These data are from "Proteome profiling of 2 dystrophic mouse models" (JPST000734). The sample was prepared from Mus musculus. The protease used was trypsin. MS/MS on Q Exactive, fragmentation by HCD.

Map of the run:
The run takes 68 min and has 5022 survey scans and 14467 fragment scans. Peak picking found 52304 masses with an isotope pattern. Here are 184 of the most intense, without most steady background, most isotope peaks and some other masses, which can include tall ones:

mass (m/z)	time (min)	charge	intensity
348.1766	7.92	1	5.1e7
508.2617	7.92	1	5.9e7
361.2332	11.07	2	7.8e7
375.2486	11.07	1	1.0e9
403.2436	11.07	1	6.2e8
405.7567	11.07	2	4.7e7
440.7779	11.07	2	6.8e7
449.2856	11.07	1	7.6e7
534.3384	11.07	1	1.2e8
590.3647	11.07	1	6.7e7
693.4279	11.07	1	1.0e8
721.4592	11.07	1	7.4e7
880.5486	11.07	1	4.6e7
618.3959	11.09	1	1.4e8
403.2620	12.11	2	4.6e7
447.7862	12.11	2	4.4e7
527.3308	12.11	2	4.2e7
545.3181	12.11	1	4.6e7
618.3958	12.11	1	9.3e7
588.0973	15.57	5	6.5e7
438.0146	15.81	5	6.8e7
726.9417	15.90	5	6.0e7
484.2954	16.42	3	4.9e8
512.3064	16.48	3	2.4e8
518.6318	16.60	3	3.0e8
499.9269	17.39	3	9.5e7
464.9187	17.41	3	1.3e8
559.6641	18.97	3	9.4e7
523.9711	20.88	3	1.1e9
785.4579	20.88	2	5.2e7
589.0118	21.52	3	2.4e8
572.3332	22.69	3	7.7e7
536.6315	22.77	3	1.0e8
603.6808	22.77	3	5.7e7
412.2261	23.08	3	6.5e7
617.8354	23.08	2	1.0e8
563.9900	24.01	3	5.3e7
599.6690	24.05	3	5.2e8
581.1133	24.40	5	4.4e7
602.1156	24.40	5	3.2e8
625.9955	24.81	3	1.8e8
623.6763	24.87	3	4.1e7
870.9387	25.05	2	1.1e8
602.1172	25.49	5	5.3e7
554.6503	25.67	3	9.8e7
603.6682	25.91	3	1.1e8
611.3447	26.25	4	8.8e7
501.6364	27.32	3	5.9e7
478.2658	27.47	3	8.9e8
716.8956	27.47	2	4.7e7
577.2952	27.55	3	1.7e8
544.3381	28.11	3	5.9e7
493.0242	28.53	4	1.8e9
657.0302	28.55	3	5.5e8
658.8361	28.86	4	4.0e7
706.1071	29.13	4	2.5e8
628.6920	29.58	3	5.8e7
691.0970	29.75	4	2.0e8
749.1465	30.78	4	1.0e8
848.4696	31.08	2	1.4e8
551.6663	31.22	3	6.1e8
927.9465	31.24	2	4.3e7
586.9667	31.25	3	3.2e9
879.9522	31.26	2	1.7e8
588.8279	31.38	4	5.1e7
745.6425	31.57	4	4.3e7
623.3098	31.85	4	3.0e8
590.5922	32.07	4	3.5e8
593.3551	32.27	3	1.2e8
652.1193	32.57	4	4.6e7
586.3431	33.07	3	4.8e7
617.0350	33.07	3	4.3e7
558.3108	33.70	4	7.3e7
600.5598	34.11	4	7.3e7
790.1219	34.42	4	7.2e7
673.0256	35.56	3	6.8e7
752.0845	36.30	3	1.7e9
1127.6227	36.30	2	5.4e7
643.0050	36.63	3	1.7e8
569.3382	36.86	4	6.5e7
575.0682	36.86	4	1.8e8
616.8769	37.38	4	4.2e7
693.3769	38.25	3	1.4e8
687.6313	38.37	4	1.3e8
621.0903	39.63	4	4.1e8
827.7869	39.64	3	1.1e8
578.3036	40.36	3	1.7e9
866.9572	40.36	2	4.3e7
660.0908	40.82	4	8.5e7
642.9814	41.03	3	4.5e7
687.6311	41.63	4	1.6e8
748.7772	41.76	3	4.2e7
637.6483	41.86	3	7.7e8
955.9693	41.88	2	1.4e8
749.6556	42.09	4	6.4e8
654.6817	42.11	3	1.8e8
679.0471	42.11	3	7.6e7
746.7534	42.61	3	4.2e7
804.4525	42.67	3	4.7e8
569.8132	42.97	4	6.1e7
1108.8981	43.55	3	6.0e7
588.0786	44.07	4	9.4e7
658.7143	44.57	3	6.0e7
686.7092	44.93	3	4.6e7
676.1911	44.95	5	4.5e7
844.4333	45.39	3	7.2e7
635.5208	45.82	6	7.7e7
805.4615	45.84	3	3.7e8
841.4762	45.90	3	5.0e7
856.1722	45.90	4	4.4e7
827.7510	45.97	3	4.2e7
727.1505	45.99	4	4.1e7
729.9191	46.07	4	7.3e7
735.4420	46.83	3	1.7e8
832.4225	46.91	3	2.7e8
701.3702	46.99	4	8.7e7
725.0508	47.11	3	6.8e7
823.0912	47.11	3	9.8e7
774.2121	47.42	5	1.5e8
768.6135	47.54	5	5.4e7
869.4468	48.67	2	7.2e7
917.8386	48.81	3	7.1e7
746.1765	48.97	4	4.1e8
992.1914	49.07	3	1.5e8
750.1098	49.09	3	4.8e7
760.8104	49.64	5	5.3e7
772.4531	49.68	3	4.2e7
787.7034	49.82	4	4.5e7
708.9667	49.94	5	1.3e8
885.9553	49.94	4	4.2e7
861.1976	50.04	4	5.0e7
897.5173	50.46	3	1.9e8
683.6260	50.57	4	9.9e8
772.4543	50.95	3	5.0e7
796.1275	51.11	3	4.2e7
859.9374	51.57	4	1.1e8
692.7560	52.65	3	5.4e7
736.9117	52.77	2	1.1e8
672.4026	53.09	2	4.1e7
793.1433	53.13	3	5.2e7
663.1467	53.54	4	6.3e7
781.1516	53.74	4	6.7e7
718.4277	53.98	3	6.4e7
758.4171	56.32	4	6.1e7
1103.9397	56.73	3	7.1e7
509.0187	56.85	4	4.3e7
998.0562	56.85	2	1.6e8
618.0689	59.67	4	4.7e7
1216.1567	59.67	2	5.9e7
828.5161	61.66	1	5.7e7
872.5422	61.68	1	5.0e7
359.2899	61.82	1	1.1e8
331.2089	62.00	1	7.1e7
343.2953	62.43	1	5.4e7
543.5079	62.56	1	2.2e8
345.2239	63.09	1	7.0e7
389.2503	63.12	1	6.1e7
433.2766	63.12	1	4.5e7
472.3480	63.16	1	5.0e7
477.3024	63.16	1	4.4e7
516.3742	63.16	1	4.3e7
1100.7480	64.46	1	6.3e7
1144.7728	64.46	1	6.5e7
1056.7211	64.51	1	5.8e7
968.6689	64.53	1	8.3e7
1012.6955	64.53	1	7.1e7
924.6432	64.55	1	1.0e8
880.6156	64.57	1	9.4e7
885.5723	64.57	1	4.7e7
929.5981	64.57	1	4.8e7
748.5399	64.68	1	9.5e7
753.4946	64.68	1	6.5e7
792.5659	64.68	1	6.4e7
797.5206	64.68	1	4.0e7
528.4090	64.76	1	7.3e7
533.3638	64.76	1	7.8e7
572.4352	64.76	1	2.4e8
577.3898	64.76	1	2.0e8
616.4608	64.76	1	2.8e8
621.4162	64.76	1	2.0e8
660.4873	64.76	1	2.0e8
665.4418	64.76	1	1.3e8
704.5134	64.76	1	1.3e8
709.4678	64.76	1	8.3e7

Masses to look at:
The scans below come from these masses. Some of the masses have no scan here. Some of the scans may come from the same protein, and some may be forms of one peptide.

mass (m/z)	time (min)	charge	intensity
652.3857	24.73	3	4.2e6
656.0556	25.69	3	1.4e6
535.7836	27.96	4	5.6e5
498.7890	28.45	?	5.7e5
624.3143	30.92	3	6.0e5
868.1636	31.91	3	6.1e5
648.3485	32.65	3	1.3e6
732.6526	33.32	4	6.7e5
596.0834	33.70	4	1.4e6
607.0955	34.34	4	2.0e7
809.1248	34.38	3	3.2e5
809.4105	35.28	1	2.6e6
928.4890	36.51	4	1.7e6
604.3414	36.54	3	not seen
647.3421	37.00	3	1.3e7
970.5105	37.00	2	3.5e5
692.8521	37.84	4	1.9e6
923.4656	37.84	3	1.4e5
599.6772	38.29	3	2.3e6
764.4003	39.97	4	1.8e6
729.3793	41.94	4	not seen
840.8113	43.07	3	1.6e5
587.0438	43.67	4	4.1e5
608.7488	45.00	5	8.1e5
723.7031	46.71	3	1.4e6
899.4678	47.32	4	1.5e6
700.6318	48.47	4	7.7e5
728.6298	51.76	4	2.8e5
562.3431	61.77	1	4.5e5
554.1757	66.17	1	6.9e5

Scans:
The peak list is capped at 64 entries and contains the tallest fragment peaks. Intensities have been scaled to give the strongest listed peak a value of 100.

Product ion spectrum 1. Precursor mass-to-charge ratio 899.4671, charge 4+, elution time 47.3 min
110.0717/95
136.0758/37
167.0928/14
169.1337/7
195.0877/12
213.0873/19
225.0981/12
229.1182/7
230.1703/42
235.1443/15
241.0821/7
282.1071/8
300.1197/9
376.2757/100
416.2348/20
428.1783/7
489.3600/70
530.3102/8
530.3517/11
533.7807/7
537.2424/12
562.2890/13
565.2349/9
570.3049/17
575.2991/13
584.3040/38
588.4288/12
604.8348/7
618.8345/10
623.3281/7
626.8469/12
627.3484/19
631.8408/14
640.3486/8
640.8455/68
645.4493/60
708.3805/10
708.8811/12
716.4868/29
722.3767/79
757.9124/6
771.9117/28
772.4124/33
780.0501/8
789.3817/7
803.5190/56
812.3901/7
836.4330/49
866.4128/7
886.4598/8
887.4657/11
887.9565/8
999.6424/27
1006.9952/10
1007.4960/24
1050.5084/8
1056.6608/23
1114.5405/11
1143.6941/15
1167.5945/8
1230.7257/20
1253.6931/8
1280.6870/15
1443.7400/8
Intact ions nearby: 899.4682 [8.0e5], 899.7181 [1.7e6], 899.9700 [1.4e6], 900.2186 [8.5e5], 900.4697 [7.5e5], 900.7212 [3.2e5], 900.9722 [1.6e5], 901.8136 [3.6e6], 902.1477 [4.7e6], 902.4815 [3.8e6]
Proposed sequence: (tmt)-ADRPSFYTIYVEEPDSAGHSSGPVSAGVIK(tmt)
Certainty: 0.99
Lower-ranked matches: nothing close
Protein: Ectonucleotide pyrophosphatase/phosphodiesterase family member 3 (Enpp3, Q6DYE8)
Peak assignments: 376.2757 is y1 +K(tmt), 489.3600 is y2 +I, 588.4288 is y3 +V, 645.4493 is y4 +G, 716.4868 is y5 +A, 803.5190 is y6 +S, 999.6424 is y8 +PV, 1056.6608 is y9 +G, 1143.6941 is y10 +S, 1230.7257 is y11 +S, 416.2348 is b2 +(tmt)-AD, 533.7807 is b7^2, 1167.5945 is b8 +T, 584.3040 is b8^2, 1280.6870 is b9 +I, 640.8455 is b9^2, 1443.7400 is b10 +Y, 722.3767 is b10^2, 771.9117 is b11^2 +V, 836.4330 is b12^2 +E, 1006.9952 is b15^2 +EPD, 1050.5084 is b16^2 +S, 1114.5405 is b18^2 +AG, 886.4598 is b6-NH3, 575.2991 is b8-H2O^2, 631.8408 is b9-H2O^2, 167.0928 is GH-CO internal, 195.0877 is GH internal, 213.0873 is PD internal, 225.0981 is HS internal, 229.1182 is VE internal, 282.1071 is PDS-H2O internal, 300.1197 is PDS internal, 428.1783 is PDSAG internal, 565.2349 is PDSAGH internal, 110.0717 is H immonium, 136.0758 is Y immonium, 230.1703 is cleaved tag, 772.4124 is b11^2 M+1, 1007.4960 is b15^2 M+1

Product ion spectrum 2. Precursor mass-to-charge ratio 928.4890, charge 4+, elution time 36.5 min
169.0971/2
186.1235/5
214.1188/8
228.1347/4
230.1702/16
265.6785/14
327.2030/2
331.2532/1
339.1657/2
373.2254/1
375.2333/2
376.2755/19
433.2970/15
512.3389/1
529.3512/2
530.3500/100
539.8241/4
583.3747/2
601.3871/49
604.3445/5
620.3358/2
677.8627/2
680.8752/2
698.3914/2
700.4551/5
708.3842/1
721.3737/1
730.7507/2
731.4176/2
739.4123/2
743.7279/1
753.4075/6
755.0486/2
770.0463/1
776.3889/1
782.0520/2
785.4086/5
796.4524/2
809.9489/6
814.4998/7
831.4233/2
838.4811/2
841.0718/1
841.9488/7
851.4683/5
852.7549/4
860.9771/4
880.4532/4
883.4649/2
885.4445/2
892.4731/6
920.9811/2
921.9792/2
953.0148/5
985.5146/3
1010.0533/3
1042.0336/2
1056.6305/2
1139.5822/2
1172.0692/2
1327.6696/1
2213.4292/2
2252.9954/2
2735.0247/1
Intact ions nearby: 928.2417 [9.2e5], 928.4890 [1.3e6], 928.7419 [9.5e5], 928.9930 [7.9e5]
Proposed sequence: (tmt)-KNHK(tmt)EEMSQLTGQNSGDVNVEINVAPGK(tmt)
Certainty: 0.85
Lower-ranked matches: something unlisted - 0.15
Protein: Keratin, type I cytoskeletal 9 (KRT9, P35527, Homo sapiens) (or a close relative), a common contaminant
Peak assignments: 376.2755 is y1 +K(tmt), 433.2970 is y2 +G, 530.3500 is y3 +P, 265.6785 is y3^2, 601.3871 is y4 +A, 700.4551 is y5 +V, 814.4998 is y6 +N, 1056.6305 is y8 +EI, 512.3389 is y3-H2O, 583.3747 is y4-H2O, 539.8241 is b5-NH3^2, 604.3445 is b6-NH3^2, 169.0971 is AP internal, 186.1235 is VN-CO internal, 214.1188 is VN internal, 228.1347 is IN internal, 327.2030 is INV internal, 753.4075 is HK(tmt)EE internal, 230.1702 is cleaved tag

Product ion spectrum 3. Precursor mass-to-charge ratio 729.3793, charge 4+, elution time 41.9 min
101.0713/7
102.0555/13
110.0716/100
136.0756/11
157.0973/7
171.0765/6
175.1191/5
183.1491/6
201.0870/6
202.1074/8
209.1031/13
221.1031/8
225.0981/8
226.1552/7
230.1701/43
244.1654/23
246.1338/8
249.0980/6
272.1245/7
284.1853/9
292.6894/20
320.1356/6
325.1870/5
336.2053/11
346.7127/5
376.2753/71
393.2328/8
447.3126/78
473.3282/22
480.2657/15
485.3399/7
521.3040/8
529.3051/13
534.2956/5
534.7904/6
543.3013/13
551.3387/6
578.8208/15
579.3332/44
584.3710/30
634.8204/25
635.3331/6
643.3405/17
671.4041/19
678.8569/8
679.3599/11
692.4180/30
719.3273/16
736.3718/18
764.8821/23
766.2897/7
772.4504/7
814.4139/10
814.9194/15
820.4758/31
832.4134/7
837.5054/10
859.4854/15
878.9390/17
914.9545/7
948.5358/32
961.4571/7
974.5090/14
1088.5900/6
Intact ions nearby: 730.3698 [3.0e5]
Proposed sequence: (tmt)-YSVLQQHAEADGVEALDSTSHAK(tmt)
Certainty: 0.99
Lower-ranked matches: nothing close
Protein: Sortilin (Sort1, Q6PHU5)
Peak assignments: 376.2753 is y1 +K(tmt), 447.3126 is y2 +A, 584.3710 is y3 +H, 292.6894 is y3^2, 671.4041 is y4 +S, 336.2053 is y4^2, 772.4504 is y5 +T, 859.4854 is y6 +S, 974.5090 is y7 +D, 393.2328 is b1 +(tmt)-Y, 480.2657 is b2 +S, 579.3332 is b3 +V, 692.4180 is b4 +L, 820.4758 is b5 +Q, 948.5358 is b6 +Q, 543.3013 is b7^2 +H, 578.8208 is b8^2 +A, 643.3405 is b9^2 +E, 678.8569 is b10^2 +A, 736.3718 is b11^2 +D, 764.8821 is b12^2 +G, 814.4139 is b13^2 +V, 878.9390 is b14^2 +E, 635.3331 is y10-H2O^2, 534.2956 is b7-H2O^2, 534.7904 is b7-NH3^2, 634.8204 is b9-NH3^2, 551.3387 is a3, 157.0973 is GV internal, 201.0870 is AE internal, 209.1031 is HA internal, 225.0981 is SH internal, 272.1245 is AEA internal, 101.0713 is Q immonium, 102.0555 is E immonium, 110.0716 is H immonium, 136.0756 is Y immonium, 230.1701 is cleaved tag, 679.3599 is b10^2 M+1, 814.9194 is b13^2 M+1

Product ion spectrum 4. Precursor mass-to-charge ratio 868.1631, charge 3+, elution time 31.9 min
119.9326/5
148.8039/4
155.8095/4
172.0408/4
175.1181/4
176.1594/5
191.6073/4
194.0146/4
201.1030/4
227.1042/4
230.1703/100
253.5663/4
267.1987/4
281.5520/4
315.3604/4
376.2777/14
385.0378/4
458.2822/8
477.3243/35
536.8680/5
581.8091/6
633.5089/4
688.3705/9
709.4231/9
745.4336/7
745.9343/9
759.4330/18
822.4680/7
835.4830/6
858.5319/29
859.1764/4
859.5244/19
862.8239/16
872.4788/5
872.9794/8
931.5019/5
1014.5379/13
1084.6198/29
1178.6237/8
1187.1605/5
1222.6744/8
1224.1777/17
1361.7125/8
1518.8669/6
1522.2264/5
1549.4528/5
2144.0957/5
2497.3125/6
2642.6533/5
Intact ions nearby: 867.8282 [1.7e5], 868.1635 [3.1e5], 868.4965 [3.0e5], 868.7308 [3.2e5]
Proposed sequence: (tmt)-K(succ)TEAATTAGK(tmt)PEPNAVTK(tmt) isolated at M+1
Certainty: 0.40
Lower-ranked matches: something unlisted - 0.60
Protein: Microtubule-associated protein 4 (Map4, P27546), if the peptide is right
Peak assignments: 376.2777 is y1 +K(tmt), 477.3243 is y2 +T, 858.5319 is y6, 1084.6198 is y8 +PE, 458.2822 is b1 +(tmt)-K(succ), 688.3705 is b3 +TE, 931.5019 is b6 +AAT, 759.4330 is b10^2, 872.4788 is b12^2 +PE, 1014.5379 is b7-H2O, 230.1703 is cleaved tag, 872.9794 is b12^2 M+1

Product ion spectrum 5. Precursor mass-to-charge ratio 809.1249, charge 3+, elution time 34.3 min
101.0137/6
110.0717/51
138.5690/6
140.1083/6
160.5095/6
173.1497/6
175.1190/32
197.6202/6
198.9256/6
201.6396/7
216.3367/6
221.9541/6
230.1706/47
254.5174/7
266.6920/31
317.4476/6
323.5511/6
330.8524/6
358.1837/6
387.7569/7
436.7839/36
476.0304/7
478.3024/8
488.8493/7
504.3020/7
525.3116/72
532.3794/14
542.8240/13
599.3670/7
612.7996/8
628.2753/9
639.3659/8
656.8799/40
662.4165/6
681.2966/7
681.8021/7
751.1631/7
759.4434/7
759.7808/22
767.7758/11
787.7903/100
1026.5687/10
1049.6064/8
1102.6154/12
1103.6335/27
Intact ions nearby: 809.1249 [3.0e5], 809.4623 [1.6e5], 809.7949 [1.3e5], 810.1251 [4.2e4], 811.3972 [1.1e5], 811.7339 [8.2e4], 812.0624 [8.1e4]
Proposed sequence: (tmt)-GLK(tmt)DM(ox)ELDTSSIEK(tmt)R
Certainty: 0.90
Lower-ranked matches: nothing close
Protein: Ryanodine receptor 1 (Ryr1, E9PZQ0)
Peak assignments: 175.1190 is y1 +R, 532.3794 is y2 +K(tmt), 266.6920 is y2^2, 387.7569 is y4^2 +IE, 1049.6064 is y7 +TSS, 525.3116 is y7^2, 639.3659 is y9^2 +LD, 436.7839 is b4^2, 787.7903 is parent-CH4SO^3, 230.1706 is cleaved tag

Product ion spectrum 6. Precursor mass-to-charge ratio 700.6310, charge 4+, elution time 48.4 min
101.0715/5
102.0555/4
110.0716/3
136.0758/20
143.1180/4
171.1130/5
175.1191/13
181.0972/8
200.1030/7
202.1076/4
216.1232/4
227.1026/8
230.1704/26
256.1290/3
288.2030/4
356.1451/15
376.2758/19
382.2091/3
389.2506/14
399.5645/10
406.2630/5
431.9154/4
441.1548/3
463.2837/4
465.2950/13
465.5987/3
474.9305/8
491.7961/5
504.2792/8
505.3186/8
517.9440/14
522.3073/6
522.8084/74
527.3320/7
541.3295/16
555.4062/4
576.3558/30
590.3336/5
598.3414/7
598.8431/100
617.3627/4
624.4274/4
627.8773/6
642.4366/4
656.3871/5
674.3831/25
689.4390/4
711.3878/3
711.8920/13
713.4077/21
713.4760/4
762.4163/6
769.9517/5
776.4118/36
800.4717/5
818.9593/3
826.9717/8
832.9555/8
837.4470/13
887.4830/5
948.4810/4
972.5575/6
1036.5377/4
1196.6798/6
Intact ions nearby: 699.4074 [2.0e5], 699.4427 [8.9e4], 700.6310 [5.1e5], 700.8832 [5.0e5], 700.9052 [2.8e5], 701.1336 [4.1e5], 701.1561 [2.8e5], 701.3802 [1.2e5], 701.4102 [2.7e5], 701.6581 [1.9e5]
Proposed sequence: (tmt)-SK(tmt)HNGVDPEEIVAQYGIDTIR
Certainty: 0.99
Lower-ranked matches: nothing close
Protein: Probable leucine--tRNA ligase, mitochondrial (Lars2, Q8VDC0)
Peak assignments: 175.1191 is y1 +R, 288.2030 is y2 +I, 389.2506 is y3 +T, 504.2792 is y4 +D, 617.3627 is y5 +I, 674.3831 is y6 +G, 837.4470 is y7 +Y, 1036.5377 is y9 +AQ, 406.2630 is b3^2 +(tmt)-SK(tmt)H, 463.2837 is b4^2 +N, 491.7961 is b5^2 +G, 541.3295 is b6^2 +V, 1196.6798 is b7 +D, 598.8431 is b7^2, 399.5645 is b7^3, 431.9154 is b8^3 +P, 711.8920 is b9^2 +E, 474.9305 is b9^3, 776.4118 is b10^2 +E, 517.9440 is b10^3, 832.9555 is b11^2 +I, 948.4810 is y8-NH3, 590.3336 is b7-NH3^2, 143.1180 is VA-CO internal, 171.1130 is VA internal, 200.1030 is AQ internal, 227.1026 is PE internal, 356.1451 is PEE internal, 101.0715 is Q immonium, 102.0555 is E immonium, 110.0716 is H immonium, 136.0758 is Y immonium, 230.1704 is cleaved tag

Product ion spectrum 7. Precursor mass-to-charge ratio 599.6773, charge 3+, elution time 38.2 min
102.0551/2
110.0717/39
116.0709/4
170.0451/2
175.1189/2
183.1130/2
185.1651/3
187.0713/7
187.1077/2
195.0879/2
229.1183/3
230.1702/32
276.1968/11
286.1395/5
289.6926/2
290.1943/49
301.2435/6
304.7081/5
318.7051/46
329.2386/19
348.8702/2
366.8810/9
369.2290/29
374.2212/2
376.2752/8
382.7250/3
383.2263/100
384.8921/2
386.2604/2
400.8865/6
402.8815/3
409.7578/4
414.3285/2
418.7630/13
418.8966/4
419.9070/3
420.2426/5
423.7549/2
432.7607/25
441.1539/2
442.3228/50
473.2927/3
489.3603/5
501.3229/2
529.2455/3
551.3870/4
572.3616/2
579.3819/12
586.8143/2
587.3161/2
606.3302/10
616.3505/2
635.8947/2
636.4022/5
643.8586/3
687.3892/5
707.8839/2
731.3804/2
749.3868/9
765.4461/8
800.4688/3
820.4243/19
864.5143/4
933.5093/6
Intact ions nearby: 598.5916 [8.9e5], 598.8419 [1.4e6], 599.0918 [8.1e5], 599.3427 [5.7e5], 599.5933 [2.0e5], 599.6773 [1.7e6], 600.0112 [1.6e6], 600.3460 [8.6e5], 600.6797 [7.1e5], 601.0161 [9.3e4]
Proposed sequence: (tmt)-VLHGEVIAE(me)K(tmt)DD
Certainty: 0.90
Lower-ranked matches: nothing close
Protein: Very-long-chain (3R)-3-hydroxyacyl-CoA dehydratase 1 (Hacd1, Q9QY80)
Peak assignments: 606.3302 is y3 +K(tmt)DD, 749.3868 is y4 +E(me), 820.4243 is y5 +A, 933.5093 is y6 +I, 329.2386 is b1 +(tmt)-V, 442.3228 is b2 +L, 579.3819 is b3 +H, 290.1943 is b3^2, 636.4022 is b4 +G, 318.7051 is b4^2, 765.4461 is b5 +E, 383.2263 is b5^2, 864.5143 is b6 +V, 432.7607 is b6^2, 731.3804 is y4-H2O, 374.2212 is b5-H2O^2, 423.7549 is b6-H2O^2, 301.2435 is a1, 414.3285 is a2, 551.3870 is a3, 187.0713 is GE internal, 195.0879 is HG internal, 229.1183 is EV internal, 286.1395 is GEV internal, 473.2927 is K(tmt)D internal, 501.3229 is E(me)K(tmt) internal, 572.3616 is AE(me)K(tmt) internal, 616.3505 is E(me)K(tmt)D internal, 687.3892 is AE(me)K(tmt)D internal, 102.0551 is E immonium, 110.0717 is H immonium, 230.1702 is cleaved tag

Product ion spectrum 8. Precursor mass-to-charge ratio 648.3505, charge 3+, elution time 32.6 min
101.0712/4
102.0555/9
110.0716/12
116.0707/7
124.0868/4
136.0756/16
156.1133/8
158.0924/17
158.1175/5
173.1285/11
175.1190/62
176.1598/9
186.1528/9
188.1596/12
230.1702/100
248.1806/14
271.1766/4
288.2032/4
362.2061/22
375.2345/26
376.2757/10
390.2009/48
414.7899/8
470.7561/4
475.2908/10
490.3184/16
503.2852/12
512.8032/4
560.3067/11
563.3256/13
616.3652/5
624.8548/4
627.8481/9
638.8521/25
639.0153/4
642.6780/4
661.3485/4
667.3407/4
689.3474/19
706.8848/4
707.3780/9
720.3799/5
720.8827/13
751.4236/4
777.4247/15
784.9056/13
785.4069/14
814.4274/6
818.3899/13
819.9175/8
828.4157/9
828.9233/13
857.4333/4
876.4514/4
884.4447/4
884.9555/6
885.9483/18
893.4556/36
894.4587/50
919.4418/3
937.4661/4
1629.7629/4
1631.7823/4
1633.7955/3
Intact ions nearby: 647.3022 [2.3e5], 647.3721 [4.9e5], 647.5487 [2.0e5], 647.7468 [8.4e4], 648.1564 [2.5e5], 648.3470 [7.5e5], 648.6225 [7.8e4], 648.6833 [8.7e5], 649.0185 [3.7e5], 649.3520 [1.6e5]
Proposed sequence: (tmt)-C(cam)IGEETK(tmt)YESIR
Certainty: 0.99
Lower-ranked matches: nothing close
Protein: Sorting nexin-14 (Snx14, G3UX33)
Peak assignments: 175.1190 is y1 +R, 288.2032 is y2 +I, 375.2345 is y3 +S, 667.3407 is y5 +YE, 512.8032 is y6^2 +K(tmt), 563.3256 is y7^2 +T, 627.8481 is y8^2 +E, 720.8827 is y10^2 +GE, 777.4247 is y11^2 +I, 390.2009 is b1 +(tmt)-C(cam), 503.2852 is b2 +I, 560.3067 is b3 +G, 689.3474 is b4 +E, 818.3899 is b5 +E, 919.4418 is b6 +T, 638.8521 is b7^2 +K(tmt), 720.3799 is b8^2 +Y, 784.9056 is b9^2 +E, 828.4157 is b10^2 +S, 884.9555 is b11^2 +I, 158.0924 is y1-NH3, 271.1766 is y2-NH3, 876.4514 is b11-NH3^2, 362.2061 is a1, 475.2908 is a2, 642.6780 is parent-NH3^3, 751.4236 is ETK(tmt)Y internal, 102.0555 is E immonium, 136.0756 is Y immonium, 230.1702 is cleaved tag, 785.4069 is b9^2 M+1, 828.9233 is b10^2 M+1

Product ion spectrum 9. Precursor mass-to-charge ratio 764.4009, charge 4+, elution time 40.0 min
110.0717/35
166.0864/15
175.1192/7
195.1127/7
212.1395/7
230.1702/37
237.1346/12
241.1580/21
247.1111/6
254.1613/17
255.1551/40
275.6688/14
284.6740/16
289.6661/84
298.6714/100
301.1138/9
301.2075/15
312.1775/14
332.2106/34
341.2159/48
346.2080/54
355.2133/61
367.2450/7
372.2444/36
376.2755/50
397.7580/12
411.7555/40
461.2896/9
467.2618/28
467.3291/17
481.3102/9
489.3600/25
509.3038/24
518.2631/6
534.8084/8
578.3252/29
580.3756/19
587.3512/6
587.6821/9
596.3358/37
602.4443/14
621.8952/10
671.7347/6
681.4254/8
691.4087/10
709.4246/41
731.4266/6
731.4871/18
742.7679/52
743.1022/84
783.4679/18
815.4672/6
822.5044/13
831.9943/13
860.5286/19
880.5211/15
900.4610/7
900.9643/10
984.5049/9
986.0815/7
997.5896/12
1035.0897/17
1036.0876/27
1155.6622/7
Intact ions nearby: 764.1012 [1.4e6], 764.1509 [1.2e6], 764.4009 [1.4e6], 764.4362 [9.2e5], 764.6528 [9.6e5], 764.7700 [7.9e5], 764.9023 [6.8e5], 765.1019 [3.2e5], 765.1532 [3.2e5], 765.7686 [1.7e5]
Proposed sequence: (tmt)-AAHSIIVM(ox)AN(deam)GQVC(cam)EAGTHEELLK(tmt) isolated at M+1
Certainty: 0.85
Lower-ranked matches: something unlisted - 0.15
Protein: Mitochondrial potassium channel ATP-binding subunit (Abcb8, Q9CXJ4)
Peak assignments: 376.2755 is y1 +K(tmt), 489.3600 is y2 +L, 602.4443 is y3 +L, 731.4871 is y4 +E, 860.5286 is y5 +E, 997.5896 is y6 +H, 1155.6622 is y8 +GT, 900.4610 is y14^2, 301.2075 is b1 +(tmt)-A, 372.2444 is b2 +A, 509.3038 is b3 +H, 255.1551 is b3^2, 596.3358 is b4 +S, 298.6714 is b4^2, 709.4246 is b5 +I, 355.2133 is b5^2, 822.5044 is b6 +I, 411.7555 is b6^2, 461.2896 is b7^2 +V, 534.8084 is b8^2 +M(ox), 289.6661 is b4-H2O^2, 691.4087 is b5-H2O, 346.2080 is b5-H2O^2, 481.3102 is a3, 681.4254 is a5, 247.1111 is VM(ox) internal, 301.1138 is N(deam)GQ internal, 110.0717 is H immonium, 230.1702 is cleaved tag, 900.9643 is y14^2 M+1

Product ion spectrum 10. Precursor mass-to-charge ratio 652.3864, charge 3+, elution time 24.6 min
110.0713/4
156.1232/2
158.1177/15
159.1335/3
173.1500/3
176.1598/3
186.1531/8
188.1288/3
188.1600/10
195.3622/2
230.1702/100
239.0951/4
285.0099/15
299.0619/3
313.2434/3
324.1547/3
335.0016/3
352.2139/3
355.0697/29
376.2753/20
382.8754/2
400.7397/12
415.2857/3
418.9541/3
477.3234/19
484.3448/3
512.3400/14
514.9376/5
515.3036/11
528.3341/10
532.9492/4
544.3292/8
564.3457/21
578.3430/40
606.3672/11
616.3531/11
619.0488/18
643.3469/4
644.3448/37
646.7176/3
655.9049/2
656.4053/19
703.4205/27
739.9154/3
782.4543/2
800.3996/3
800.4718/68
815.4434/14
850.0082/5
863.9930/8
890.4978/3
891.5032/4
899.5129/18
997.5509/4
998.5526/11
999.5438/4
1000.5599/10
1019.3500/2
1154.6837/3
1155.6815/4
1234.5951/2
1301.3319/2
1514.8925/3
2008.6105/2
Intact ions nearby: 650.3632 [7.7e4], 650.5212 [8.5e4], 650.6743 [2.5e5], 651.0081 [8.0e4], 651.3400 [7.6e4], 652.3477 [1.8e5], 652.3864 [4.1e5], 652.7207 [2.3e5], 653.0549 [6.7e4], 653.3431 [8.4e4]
Proposed sequence: (tmt)-GK(succ)EPGK(tmt)PPETK(tmt)
Certainty: 0.90
Lower-ranked matches: nothing close
Protein: Triadin (Trdn, E9Q9K5)
Peak assignments: 376.2753 is y1 +K(tmt), 477.3234 is y2 +T, 606.3672 is y3 +E, 703.4205 is y4 +P, 352.2139 is y4^2, 800.4718 is y5 +P, 400.7397 is y5^2, 656.4053 is y8^2 +PGK(tmt), 515.3036 is b2 +(tmt)-GK(succ), 644.3448 is b3 +E, 1155.6815 is b6 +PGK(tmt), 578.3430 is b6^2, 739.9154 is b9^2 +PPE, 782.4543 is y5-H2O, 616.3531 is a3, 324.1547 is PPE internal, 415.2857 is GK(tmt) internal, 512.3400 is PGK(tmt) internal, 230.1702 is cleaved tag

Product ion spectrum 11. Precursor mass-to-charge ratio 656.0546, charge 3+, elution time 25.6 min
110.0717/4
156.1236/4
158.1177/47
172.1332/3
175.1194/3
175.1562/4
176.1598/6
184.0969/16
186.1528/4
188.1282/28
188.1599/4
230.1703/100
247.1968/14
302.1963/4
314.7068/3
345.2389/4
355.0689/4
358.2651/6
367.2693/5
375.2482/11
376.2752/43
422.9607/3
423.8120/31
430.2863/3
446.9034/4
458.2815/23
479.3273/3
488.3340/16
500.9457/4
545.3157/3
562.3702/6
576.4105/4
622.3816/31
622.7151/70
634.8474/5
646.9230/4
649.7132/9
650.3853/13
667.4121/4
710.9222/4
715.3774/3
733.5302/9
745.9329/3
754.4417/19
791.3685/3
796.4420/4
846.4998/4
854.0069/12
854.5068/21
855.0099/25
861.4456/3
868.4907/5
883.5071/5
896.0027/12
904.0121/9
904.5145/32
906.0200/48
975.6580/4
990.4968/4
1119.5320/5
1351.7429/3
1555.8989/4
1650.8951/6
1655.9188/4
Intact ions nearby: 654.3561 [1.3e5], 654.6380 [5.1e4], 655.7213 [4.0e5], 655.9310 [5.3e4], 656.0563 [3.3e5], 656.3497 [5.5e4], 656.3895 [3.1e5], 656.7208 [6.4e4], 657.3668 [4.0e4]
Proposed sequence: (tmt)-K(succ)SSTQEEIK(tmt)K(tmt) isolated at M+1
Certainty: 0.90
Lower-ranked matches: nothing close
Protein: Cofilin-2 (Cfl2, P45591)
Peak assignments: 376.2752 is y1 +K(tmt), 733.5302 is y2 +K(tmt), 367.2693 is y2^2, 423.8120 is y3^2 +I, 975.6580 is y4 +E, 488.3340 is y4^2, 667.4121 is y7^2 +TQE, 710.9222 is y8^2 +S, 754.4417 is y9^2 +S, 458.2815 is b1 +(tmt)-K(succ), 545.3157 is b2 +S, 861.4456 is b5 +STQ, 990.4968 is b6 +E, 1119.5320 is b7 +E, 358.2651 is y1-H2O, 479.3273 is y4-H2O^2, 745.9329 is y9-NH3^2, 715.3774 is b4-H2O, 430.2863 is a1, 649.7132 is parent-H2O^3, 230.1703 is cleaved tag

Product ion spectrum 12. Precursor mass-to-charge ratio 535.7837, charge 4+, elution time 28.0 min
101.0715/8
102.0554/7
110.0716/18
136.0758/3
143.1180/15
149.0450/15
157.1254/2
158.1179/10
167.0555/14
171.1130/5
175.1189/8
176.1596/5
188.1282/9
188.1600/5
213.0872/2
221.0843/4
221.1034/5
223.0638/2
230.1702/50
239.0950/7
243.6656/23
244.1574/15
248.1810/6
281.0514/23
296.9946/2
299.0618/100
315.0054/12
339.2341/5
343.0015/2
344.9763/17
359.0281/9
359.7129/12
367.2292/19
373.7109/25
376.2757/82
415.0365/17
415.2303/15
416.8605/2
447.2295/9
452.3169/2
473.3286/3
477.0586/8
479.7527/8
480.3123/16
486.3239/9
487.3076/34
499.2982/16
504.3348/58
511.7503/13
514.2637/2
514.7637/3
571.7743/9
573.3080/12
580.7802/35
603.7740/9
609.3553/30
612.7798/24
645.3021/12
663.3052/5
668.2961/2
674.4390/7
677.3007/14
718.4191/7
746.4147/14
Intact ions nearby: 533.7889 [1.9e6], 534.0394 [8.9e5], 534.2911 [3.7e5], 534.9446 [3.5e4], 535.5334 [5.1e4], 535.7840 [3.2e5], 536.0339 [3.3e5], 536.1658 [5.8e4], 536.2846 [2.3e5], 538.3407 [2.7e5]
Proposed sequence: (tmt)-HIEHM(ox)ESDELGLQK(tmt)
Certainty: 0.99
Lower-ranked matches: nothing close
Protein: E3 ubiquitin-protein ligase BRE1B (Rnf40, Q3U319)
Peak assignments: 376.2757 is y1 +K(tmt), 504.3348 is y2 +Q, 674.4390 is y4 +GL, 367.2292 is b1 +(tmt)-H, 480.3123 is b2 +I, 609.3553 is b3 +E, 746.4147 is b4 +H, 373.7109 is b4^2, 447.2295 is b5^2 +M(ox), 511.7503 is b6^2 +E, 612.7798 is b8^2 +SD, 677.3007 is b9^2 +E, 486.3239 is y2-H2O, 487.3076 is y2-NH3, 244.1574 is y2-NH3^2, 603.7740 is b8-H2O^2, 668.2961 is b9-H2O^2, 339.2341 is a1, 452.3169 is a2, 718.4191 is a4, 143.1180 is LG-CO internal, 171.1130 is LG internal, 101.0715 is Q immonium, 102.0554 is E immonium, 110.0716 is H immonium, 230.1702 is cleaved tag

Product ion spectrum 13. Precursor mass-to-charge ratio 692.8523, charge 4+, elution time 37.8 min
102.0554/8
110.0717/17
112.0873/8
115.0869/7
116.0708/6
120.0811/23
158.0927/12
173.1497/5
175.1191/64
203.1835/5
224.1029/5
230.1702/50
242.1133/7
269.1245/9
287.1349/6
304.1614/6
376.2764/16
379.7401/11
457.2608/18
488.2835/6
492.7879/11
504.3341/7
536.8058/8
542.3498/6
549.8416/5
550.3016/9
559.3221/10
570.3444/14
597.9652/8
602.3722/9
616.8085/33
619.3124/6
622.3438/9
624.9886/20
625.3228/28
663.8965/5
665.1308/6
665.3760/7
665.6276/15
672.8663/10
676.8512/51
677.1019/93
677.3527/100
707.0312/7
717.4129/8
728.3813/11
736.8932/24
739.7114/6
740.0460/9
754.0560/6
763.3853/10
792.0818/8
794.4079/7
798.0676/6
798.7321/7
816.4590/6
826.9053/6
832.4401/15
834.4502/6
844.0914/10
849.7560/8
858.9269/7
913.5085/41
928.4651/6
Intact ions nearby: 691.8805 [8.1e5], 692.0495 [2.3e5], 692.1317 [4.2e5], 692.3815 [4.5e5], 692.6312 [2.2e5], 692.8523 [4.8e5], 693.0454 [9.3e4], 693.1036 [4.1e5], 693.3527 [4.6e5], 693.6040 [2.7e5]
Proposed sequence: (tmt)-M(ox)GSIFDREDQTSSRPGSLAALER
Certainty: 0.99
Lower-ranked matches: nothing close
Protein: Smoothelin (Smtn, Q921U8)
Peak assignments: 175.1191 is y1 +R, 304.1614 is y2 +E, 488.2835 is y4 +AL, 559.3221 is y5 +A, 816.4590 is y8 +GSL, 913.5085 is y9 +P, 457.2608 is y9^2, 622.3438 is y12^2 +SSR, 672.8663 is y13^2 +T, 736.8932 is y14^2 +Q, 794.4079 is y15^2 +D, 858.9269 is y16^2 +E, 624.9886 is y17^3 +R, 798.0676 is y22^3, 158.0927 is y1-NH3, 287.1349 is y2-NH3, 728.3813 is y14-NH3^2, 928.4651 is y17-NH3^2, 570.3444 is b4-CH4SO, 717.4129 is b5-CH4SO, 832.4401 is b6-CH4SO, 676.8512 is parent-CH4SO^4, 224.1029 is PGS-H2O internal, 242.1133 is PGS internal, 102.0554 is E immonium, 112.0873 is R-NH3 immonium, 120.0811 is F immonium, 230.1702 is cleaved tag, 625.3228 is y17^3 M+1, 677.1019 is parent-CH4SO^4 M+1, 677.3527 is parent-CH4SO^4 M+2

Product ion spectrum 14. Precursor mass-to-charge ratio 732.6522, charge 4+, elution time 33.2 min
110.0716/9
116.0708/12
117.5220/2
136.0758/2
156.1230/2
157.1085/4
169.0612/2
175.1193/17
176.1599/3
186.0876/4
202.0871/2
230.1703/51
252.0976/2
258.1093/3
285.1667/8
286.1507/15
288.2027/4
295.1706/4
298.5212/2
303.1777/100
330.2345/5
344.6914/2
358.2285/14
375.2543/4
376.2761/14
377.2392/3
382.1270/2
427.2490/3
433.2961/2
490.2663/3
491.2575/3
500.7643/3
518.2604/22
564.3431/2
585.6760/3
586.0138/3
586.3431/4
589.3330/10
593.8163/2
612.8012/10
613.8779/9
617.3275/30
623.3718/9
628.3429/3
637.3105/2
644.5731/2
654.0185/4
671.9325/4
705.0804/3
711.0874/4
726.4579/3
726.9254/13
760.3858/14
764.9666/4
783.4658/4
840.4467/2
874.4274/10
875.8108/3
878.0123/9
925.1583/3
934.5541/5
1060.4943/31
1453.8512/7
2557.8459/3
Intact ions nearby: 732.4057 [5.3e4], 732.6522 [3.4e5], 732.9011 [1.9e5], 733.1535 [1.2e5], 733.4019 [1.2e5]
Proposed sequence: (tmt)-QC(cam)VE(me)NADLPEGEK(tmt)K(tmt)PIDQR
Certainty: 0.90
Lower-ranked matches: nothing close
Protein: 26S proteasome non-ATPase regulatory subunit 1 (Psmd1, Q3TXS7)
Peak assignments: 175.1193 is y1 +R, 303.1777 is y2 +Q, 628.3429 is y5 +PID, 671.9325 is y7^2 +K(tmt)K(tmt), 764.9666 is y9^2 +GE, 878.0123 is y11^2 +PE, 585.6760 is y11^3, 934.5541 is y12^2 +L, 623.3718 is y12^3, 358.2285 is b1 +(tmt)-Q, 518.2604 is b2 +C(cam), 617.3275 is b3 +V, 760.3858 is b4 +E(me), 874.4274 is b5 +N, 1060.4943 is b7 +AD, 875.8108 is b17^3, 157.1085 is y1-H2O, 285.1667 is y2-H2O, 286.1507 is y2-NH3, 330.2345 is a1, 490.2663 is a2, 589.3330 is a3, 186.0876 is NA internal, 258.1093 is E(me)N internal, 230.1703 is cleaved tag, 586.0138 is y11^3 M+1, 586.3431 is y11^3 M+2

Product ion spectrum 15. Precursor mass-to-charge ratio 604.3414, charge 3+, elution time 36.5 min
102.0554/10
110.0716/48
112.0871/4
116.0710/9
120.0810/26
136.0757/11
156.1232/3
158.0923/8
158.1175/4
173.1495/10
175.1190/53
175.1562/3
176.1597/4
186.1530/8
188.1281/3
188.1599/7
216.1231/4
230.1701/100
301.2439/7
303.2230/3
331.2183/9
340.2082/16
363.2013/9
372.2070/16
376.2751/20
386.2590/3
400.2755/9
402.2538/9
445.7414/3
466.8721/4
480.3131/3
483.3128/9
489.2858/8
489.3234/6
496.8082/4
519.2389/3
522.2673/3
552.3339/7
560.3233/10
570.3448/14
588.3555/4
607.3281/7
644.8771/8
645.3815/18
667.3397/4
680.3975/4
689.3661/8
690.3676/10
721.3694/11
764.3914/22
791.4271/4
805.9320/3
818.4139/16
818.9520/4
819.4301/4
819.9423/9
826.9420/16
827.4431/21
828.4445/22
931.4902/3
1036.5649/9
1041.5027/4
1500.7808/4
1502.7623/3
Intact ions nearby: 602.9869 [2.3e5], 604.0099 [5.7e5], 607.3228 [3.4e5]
Proposed sequence: (tmt)-TASAEEIK(tmt)AFER isolated at M+1
Certainty: 0.99
Lower-ranked matches: nothing close
Protein: Phospholipase A-2-activating protein (Plaa, P27612)
Peak assignments: 175.1190 is y1 +R, 522.2673 is y4 +AFE, 496.8082 is y6^2 +IK(tmt), 331.2183 is b1 +(tmt)-T, 402.2538 is b2 +A, 489.2858 is b3 +S, 560.3233 is b4 +A, 689.3661 is b5 +E, 818.4139 is b6 +E, 931.4902 is b7 +I, 644.8771 is b8^2 +K(tmt), 680.3975 is b9^2 +A, 158.0923 is y1-NH3, 303.2230 is a1, 102.0554 is E immonium, 112.0871 is R-NH3 immonium, 120.0810 is F immonium, 230.1701 is cleaved tag, 645.3815 is b8^2 M+1, 690.3676 is b5 M+1

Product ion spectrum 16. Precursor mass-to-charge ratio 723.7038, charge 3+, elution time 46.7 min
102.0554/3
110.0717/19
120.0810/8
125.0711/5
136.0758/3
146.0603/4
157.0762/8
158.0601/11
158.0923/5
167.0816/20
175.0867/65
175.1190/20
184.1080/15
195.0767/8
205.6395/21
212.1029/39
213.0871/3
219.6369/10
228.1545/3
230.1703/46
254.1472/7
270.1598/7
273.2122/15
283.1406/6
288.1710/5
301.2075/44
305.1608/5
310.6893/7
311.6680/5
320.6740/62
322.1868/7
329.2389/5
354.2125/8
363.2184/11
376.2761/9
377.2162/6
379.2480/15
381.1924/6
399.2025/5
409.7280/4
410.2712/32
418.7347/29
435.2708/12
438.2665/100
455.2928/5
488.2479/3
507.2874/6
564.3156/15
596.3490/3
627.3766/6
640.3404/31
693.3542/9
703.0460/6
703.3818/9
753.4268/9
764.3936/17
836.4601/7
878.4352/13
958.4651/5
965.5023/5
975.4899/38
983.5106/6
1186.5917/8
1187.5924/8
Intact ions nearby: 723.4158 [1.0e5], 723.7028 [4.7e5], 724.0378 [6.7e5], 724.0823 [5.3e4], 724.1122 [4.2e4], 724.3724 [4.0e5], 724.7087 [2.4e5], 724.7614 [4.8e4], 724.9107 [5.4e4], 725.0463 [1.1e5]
Proposed sequence: (tmt)-AHW(ox)LTEPNPNAEELFR
Certainty: 0.90
Lower-ranked matches: nothing close
Protein: Ryanodine receptor 1 (Ryr1, E9PZQ0)
Peak assignments: 175.1190 is y1 +R, 322.1868 is y2 +F, 435.2708 is y3 +L, 564.3156 is y4 +E, 693.3542 is y5 +E, 764.3936 is y6 +A, 878.4352 is y7 +N, 975.4899 is y8 +P, 488.2479 is y8^2, 1186.5917 is y10 +PN, 301.2075 is b1 +(tmt)-A, 438.2665 is b2 +H, 219.6369 is b2^2, 640.3404 is b3 +W(ox), 320.6740 is b3^2, 753.4268 is b4 +L, 377.2162 is b4^2, 983.5106 is b6 +TE, 158.0923 is y1-NH3, 305.1608 is y2-NH3, 958.4651 is y8-NH3, 311.6680 is b3-H2O^2, 836.4601 is b5-H2O, 418.7347 is b5-H2O^2, 965.5023 is b6-H2O, 273.2122 is a1, 410.2712 is a2, 184.1080 is PN-CO internal, 212.1029 is PN internal, 283.1406 is PNA internal, 102.0554 is E immonium, 110.0717 is H immonium, 120.0810 is F immonium, 230.1703 is cleaved tag, 1187.5924 is y10 M+1

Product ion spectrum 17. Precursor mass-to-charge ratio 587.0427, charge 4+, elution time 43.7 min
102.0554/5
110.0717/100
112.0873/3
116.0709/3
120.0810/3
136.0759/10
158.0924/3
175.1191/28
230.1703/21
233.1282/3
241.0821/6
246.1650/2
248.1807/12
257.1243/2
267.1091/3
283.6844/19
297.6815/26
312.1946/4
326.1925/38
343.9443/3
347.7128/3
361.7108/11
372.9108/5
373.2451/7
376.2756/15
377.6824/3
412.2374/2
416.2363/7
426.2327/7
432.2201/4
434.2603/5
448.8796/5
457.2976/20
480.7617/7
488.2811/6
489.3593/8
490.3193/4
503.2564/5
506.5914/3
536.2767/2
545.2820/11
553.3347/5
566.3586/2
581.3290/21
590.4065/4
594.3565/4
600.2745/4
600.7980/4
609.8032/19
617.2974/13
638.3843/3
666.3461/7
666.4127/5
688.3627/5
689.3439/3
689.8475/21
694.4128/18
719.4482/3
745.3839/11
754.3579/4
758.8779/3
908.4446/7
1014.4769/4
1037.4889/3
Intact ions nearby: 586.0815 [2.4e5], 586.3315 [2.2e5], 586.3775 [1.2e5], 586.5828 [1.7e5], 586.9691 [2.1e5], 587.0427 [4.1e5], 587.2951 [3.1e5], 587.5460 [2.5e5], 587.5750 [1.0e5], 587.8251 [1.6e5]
Proposed sequence: (tmt)-FGFLHEEELPYHNAAADR
Certainty: 0.99
Lower-ranked matches: nothing close
Protein: USP6 N-terminal-like protein (Usp6nl, Q80XC3)
Peak assignments: 175.1191 is y1 +R, 432.2201 is y4 +AAD, 503.2564 is y5 +A, 617.2974 is y6 +N, 754.3579 is y7 +H, 377.6824 is y7^2, 1014.4769 is y9 +PY, 434.2603 is b2 +(tmt)-FG, 581.3290 is b3 +F, 694.4128 is b4 +L, 416.2363 is b5^2 +H, 480.7617 is b6^2 +E, 545.2820 is b7^2 +E, 609.8032 is b8^2 +E, 666.3461 is b9^2 +L, 158.0924 is y1-NH3, 600.2745 is y6-NH3, 536.2767 is b7-H2O^2, 600.7980 is b8-H2O^2, 553.3347 is a3, 257.1243 is NAA internal, 267.1091 is HE internal, 102.0554 is E immonium, 110.0717 is H immonium, 112.0873 is R-NH3 immonium, 120.0810 is F immonium, 136.0759 is Y immonium, 230.1703 is cleaved tag

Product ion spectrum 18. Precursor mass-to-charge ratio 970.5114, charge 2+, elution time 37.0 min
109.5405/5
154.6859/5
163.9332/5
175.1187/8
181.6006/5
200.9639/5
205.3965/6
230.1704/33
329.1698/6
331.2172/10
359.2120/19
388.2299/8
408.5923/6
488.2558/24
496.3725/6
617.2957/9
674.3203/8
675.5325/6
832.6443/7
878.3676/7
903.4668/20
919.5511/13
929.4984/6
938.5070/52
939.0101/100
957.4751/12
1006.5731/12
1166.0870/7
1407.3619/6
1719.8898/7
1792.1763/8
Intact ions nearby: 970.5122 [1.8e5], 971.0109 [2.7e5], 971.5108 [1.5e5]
Proposed sequence: (tmt)-EEEGM(ox)LSPILAHGGVR
Certainty: 0.99
Lower-ranked matches: nothing close
Protein: AP-1 complex subunit mu-1 (Ap1m1, P35585)
Peak assignments: 175.1187 is y1 +R, 388.2299 is y4 +GGV, 919.5511 is y9, 1006.5731 is y10 +S, 359.2120 is b1 +(tmt)-E, 488.2558 is b2 +E, 617.2957 is b3 +E, 674.3203 is b4 +G, 957.4751 is b7-CH4SO, 331.2172 is a1, 938.5070 is parent-CH4SO^2, 230.1704 is cleaved tag, 939.0101 is parent-CH4SO^2 M+1

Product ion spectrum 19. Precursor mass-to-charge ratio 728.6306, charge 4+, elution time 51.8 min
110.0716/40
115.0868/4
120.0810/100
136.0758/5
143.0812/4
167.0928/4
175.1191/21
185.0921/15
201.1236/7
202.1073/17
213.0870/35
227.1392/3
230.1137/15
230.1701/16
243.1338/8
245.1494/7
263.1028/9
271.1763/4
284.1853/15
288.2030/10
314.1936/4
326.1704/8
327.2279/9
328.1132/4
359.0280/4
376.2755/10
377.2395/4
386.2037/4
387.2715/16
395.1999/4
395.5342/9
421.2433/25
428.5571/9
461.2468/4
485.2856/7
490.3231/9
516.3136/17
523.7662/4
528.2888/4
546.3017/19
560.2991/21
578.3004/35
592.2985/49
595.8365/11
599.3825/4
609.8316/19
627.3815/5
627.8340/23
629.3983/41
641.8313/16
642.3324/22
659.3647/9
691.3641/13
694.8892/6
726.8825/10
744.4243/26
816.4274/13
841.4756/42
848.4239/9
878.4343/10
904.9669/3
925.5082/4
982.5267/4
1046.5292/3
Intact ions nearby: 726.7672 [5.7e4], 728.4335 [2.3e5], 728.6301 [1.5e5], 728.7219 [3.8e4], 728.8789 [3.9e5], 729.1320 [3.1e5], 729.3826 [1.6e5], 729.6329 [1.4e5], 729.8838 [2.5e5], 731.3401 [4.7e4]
Proposed sequence: (tmt)-FIHM(ox)SQGHVVAAGDLFDPDIEVLR
Certainty: 0.99
Lower-ranked matches: nothing close
Protein: Sacsin (Sacs, Q9JLC8)
Peak assignments: 175.1191 is y1 +R, 288.2030 is y2 +L, 387.2715 is y3 +V, 516.3136 is y4 +E, 629.3983 is y5 +I, 744.4243 is y6 +D, 841.4756 is y7 +P, 421.2433 is y7^2, 377.2395 is b1 +(tmt)-F, 490.3231 is b2 +I, 627.3815 is b3 +H, 314.1936 is b3^2, 1046.5292 is b7, 523.7662 is b7^2, 592.2985 is b8^2 +H, 395.1999 is b8^3, 641.8313 is b9^2 +V, 691.3641 is b10^2 +V, 461.2468 is b10^3, 726.8825 is b11^2 +A, 848.4239 is b14^2 +AGD, 904.9669 is b15^2 +L, 271.1763 is y2-NH3, 925.5082 is b6-CH4SO, 982.5267 is b7-CH4SO, 599.3825 is a3, 115.0868 is AA-CO internal, 143.0812 is AA internal, 185.0921 is DP-CO internal, 213.0870 is DP internal, 243.1338 is IE internal, 263.1028 is FD internal, 326.1704 is PDI internal, 328.1132 is DPD internal, 110.0716 is H immonium, 120.0810 is F immonium, 230.1701 is cleaved tag, 642.3324 is b9^2 M+1

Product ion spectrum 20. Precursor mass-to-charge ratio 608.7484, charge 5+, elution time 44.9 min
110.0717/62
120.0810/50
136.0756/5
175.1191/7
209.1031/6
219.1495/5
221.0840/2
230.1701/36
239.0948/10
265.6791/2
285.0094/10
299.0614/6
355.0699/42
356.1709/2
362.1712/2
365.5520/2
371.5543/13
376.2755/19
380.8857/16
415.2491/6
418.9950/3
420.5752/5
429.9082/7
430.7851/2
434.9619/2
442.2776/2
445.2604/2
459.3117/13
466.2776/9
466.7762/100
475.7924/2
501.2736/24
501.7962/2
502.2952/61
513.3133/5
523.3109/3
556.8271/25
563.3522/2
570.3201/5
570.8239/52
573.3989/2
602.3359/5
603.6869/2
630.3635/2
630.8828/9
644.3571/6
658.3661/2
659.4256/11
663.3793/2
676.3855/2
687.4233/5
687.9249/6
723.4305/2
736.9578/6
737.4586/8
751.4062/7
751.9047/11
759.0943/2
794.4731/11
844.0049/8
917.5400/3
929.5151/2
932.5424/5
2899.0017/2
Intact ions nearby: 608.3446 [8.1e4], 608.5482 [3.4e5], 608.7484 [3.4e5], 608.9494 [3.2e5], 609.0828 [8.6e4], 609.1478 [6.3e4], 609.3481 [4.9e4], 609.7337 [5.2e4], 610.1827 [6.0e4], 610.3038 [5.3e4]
Proposed sequence: (tmt)-EK(tmt)TDAHFVDVIK(tmt)EDSLM(ox)K(tmt) isolated at M+2
Certainty: 0.90
Lower-ranked matches: nothing close
Protein: Adenylate cyclase type 9 (Adcy9, P51830)
Peak assignments: 376.2755 is y1 +K(tmt), 523.3109 is y2 +M(ox), 723.4305 is y4 +SL, 932.5424 is b4, 466.7762 is b4^2, 502.2952 is b5^2 +A, 570.8239 is b6^2 +H, 380.8857 is b6^3, 644.3571 is b7^2 +F, 429.9082 is b7^3, 751.4062 is b9^2 +VD, 501.2736 is b9^3, 459.3117 is y2-CH4SO, 659.4256 is y4-CH4SO, 209.1031 is AH internal, 356.1709 is AHF internal, 362.1712 is FVD internal, 602.3359 is K(tmt)ED internal, 110.0717 is H immonium, 120.0810 is F immonium, 230.1701 is cleaved tag, 751.9047 is b9^2 M+1

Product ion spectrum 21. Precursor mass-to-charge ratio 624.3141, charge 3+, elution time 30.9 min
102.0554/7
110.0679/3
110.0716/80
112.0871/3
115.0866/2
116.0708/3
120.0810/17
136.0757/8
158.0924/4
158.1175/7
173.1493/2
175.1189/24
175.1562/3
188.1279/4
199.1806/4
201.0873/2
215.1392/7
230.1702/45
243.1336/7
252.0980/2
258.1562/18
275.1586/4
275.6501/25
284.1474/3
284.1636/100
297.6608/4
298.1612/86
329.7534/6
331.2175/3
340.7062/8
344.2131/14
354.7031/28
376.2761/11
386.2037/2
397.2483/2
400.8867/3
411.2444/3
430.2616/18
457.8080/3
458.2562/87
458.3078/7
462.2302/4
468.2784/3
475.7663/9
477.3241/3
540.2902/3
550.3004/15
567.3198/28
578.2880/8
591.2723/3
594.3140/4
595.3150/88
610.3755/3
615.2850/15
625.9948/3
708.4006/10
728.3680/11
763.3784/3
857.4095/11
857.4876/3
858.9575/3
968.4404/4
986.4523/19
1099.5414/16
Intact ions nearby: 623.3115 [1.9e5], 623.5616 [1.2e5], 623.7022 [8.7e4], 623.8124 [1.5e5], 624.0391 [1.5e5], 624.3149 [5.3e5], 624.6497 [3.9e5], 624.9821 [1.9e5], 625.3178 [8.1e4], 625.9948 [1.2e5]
Proposed sequence: (tmt)-NNHLIEEINNEM(ox)R
Certainty: 0.99
Lower-ranked matches: nothing close
Protein: Protein mono-ADP-ribosyltransferase PARP14 (Parp14, Q2EMV9)
Peak assignments: 175.1189 is y1 +R, 344.2131 is b1 +(tmt)-N, 458.2562 is b2 +N, 595.3150 is b3 +H, 298.1612 is b3^2, 708.4006 is b4 +L, 354.7031 is b4^2, 411.2444 is b5^2 +I, 475.7663 is b6^2 +E, 540.2902 is b7^2 +E, 158.0924 is y1-NH3, 258.1562 is y2-CH4SO, 615.2850 is y5-CH4SO, 728.3680 is y6-CH4SO, 857.4095 is y7-CH4SO, 986.4523 is y8-CH4SO, 1099.5414 is y9-CH4SO, 578.2880 is b3-NH3, 430.2616 is a2, 567.3198 is a3, 215.1392 is IE-CO internal, 243.1336 is IE internal, 102.0554 is E immonium, 110.0716 is H immonium, 112.0871 is R-NH3 immonium, 230.1702 is cleaved tag

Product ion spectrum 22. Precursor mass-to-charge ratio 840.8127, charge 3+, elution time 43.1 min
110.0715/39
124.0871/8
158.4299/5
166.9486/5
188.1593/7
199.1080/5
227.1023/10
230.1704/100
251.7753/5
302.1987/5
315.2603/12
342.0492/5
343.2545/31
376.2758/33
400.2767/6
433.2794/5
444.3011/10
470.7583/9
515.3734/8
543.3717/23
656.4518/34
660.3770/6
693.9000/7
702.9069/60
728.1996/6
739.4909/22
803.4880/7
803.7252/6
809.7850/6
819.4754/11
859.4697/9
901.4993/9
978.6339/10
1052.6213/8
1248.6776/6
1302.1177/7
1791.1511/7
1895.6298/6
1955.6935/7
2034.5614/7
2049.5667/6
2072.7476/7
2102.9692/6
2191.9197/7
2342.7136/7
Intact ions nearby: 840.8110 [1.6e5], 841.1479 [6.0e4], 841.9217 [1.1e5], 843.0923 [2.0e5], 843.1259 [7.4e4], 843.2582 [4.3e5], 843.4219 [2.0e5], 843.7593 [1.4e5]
Proposed sequence: (tmt)-LTVLM(ox)PTDPEEASASK(tmt)K(tmt)
Certainty: 0.99
Lower-ranked matches: nothing close
Protein: Protein mono-ADP-ribosyltransferase PARP14 (Parp14, Q2EMV9)
Peak assignments: 376.2758 is y1 +K(tmt), 978.6339 is y5, 702.9069 is y9^2, 859.4697 is y12^2 +PTD, 343.2545 is b1 +(tmt)-L, 444.3011 is b2 +T, 543.3717 is b3 +V, 656.4518 is b4 +L, 803.4880 is b5 +M(ox), 693.9000 is y9-H2O^2, 739.4909 is b5-CH4SO, 1052.6213 is b8-CH4SO, 315.2603 is a1, 515.3734 is a3, 819.4754 is parent-CH4SO^3, 199.1080 is PT internal, 227.1023 is PE internal, 230.1704 is cleaved tag

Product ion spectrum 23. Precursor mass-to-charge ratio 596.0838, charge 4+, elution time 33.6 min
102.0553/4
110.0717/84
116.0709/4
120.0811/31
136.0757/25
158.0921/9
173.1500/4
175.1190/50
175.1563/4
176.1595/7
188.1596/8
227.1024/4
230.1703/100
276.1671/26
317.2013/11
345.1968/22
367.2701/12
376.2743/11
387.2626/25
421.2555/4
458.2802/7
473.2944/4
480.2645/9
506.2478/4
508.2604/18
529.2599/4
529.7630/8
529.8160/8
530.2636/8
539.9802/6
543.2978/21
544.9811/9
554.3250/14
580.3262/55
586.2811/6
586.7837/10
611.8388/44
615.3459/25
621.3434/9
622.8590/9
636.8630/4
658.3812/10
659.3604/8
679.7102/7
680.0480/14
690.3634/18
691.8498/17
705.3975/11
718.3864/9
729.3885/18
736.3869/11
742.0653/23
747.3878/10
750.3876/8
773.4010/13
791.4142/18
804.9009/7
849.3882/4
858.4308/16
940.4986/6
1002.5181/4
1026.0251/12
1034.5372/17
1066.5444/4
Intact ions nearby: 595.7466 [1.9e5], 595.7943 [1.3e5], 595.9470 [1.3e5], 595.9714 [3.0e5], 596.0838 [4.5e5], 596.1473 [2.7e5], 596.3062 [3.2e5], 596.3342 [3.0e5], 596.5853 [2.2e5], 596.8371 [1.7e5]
Proposed sequence: (tmt)-DYLEK(tmt)DC(cam)PEQLK(tmt)R
Certainty: 0.99
Lower-ranked matches: nothing close
Protein: Hereditary hemochromatosis protein homolog (Hfe, P70387)
Peak assignments: 175.1190 is y1 +R, 387.2626 is y4^2 +QLK(tmt), 580.3262 is y7^2 +C(cam)PE, 679.7102 is y12^3, 345.1968 is b1 +(tmt)-D, 508.2604 is b2 +Y, 621.3434 is b3 +L, 750.3876 is b4 +E, 554.3250 is b5^2 +K(tmt), 611.8388 is b6^2 +D, 691.8498 is b7^2 +C(cam), 804.9009 is b9^2 +PE, 158.0921 is y1-NH3, 317.2013 is a1, 480.2645 is a2, 102.0553 is E immonium, 136.0757 is Y immonium, 230.1703 is cleaved tag, 680.0480 is y12^3 M+1

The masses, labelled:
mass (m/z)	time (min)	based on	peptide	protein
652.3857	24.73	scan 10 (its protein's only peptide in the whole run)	(tmt)-GK(succ)EPGK(tmt)PPETK(tmt)	Trdn (rests on one peptide)
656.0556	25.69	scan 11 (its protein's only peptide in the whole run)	(tmt)-K(succ)SSTQEEIK(tmt)K(tmt) isolated at M+1	Cfl2 (rests on one peptide)
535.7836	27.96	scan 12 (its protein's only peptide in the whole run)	(tmt)-HIEHM(ox)ESDELGLQK(tmt)	Rnf40 (rests on one peptide)
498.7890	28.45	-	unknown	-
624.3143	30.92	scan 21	(tmt)-NNHLIEEINNEM(ox)R	Parp14
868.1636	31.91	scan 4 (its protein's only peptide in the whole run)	(tmt)-K(succ)TEAATTAGK(tmt)PEPNAVTK(tmt) isolated at M+1 (only a guess)	Map4, if the peptide is right (rests on one peptide)
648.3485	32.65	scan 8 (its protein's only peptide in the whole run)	(tmt)-C(cam)IGEETK(tmt)YESIR	Snx14 (rests on one peptide)
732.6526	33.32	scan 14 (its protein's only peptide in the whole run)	(tmt)-QC(cam)VE(me)NADLPEGEK(tmt)K(tmt)PIDQR	Psmd1 (rests on one peptide)
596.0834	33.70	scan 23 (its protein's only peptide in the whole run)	(tmt)-DYLEK(tmt)DC(cam)PEQLK(tmt)R	Hfe (rests on one peptide)
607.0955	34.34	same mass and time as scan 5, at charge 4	(tmt)-GLK(tmt)DM(ox)ELDTSSIEK(tmt)R	Ryr1
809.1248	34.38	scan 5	(tmt)-GLK(tmt)DM(ox)ELDTSSIEK(tmt)R	Ryr1
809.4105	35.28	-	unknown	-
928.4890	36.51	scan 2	(tmt)-KNHK(tmt)EEMSQLTGQNSGDVNVEINVAPGK(tmt)	KRT9 of Homo sapiens (or a close relative), a contaminant
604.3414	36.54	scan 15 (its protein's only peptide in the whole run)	(tmt)-TASAEEIK(tmt)AFER isolated at M+1	Plaa (rests on one peptide)
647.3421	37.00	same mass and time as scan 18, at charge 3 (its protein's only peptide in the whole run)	(tmt)-EEEGM(ox)LSPILAHGGVR	Ap1m1 (rests on one peptide)
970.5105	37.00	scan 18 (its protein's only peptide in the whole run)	(tmt)-EEEGM(ox)LSPILAHGGVR	Ap1m1 (rests on one peptide)
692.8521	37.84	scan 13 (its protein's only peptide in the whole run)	(tmt)-M(ox)GSIFDREDQTSSRPGSLAALER	Smtn (rests on one peptide)
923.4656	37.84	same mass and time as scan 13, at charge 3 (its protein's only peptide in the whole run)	(tmt)-M(ox)GSIFDREDQTSSRPGSLAALER	Smtn (rests on one peptide)
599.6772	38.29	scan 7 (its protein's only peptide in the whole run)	(tmt)-VLHGEVIAE(me)K(tmt)DD	Hacd1 (rests on one peptide)
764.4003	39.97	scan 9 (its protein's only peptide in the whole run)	(tmt)-AAHSIIVM(ox)AN(deam)GQVC(cam)EAGTHEELLK(tmt) isolated at M+1	Abcb8 (rests on one peptide)
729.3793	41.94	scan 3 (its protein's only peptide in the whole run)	(tmt)-YSVLQQHAEADGVEALDSTSHAK(tmt)	Sort1 (rests on one peptide)
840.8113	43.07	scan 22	(tmt)-LTVLM(ox)PTDPEEASASK(tmt)K(tmt)	Parp14
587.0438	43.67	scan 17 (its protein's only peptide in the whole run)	(tmt)-FGFLHEEELPYHNAAADR	Usp6nl (rests on one peptide)
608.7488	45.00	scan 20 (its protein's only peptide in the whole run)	(tmt)-EK(tmt)TDAHFVDVIK(tmt)EDSLM(ox)K(tmt) isolated at M+2	Adcy9 (rests on one peptide)
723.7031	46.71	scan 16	(tmt)-AHW(ox)LTEPNPNAEELFR	Ryr1
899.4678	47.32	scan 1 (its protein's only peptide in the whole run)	(tmt)-ADRPSFYTIYVEEPDSAGHSSGPVSAGVIK(tmt)	Enpp3 (rests on one peptide)
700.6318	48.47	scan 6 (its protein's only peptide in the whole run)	(tmt)-SK(tmt)HNGVDPEEIVAQYGIDTIR	Lars2 (rests on one peptide)
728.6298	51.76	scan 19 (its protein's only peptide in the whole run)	(tmt)-FIHM(ox)SQGHVVAAGDLFDPDIEVLR	Sacs (rests on one peptide)
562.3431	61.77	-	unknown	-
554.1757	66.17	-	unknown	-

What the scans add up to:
- Scans 5 and 16: 2 peptides of Ryanodine receptor 1 (Ryr1, E9PZQ0). These scans cover residues 2941-2955 and 3422-3437 of its 5035 residues.
- Scans 21 and 22: 2 peptides of Protein mono-ADP-ribosyltransferase PARP14 (Parp14, Q2EMV9). These scans cover residues 85-101 and 336-348 of its 1817 residues.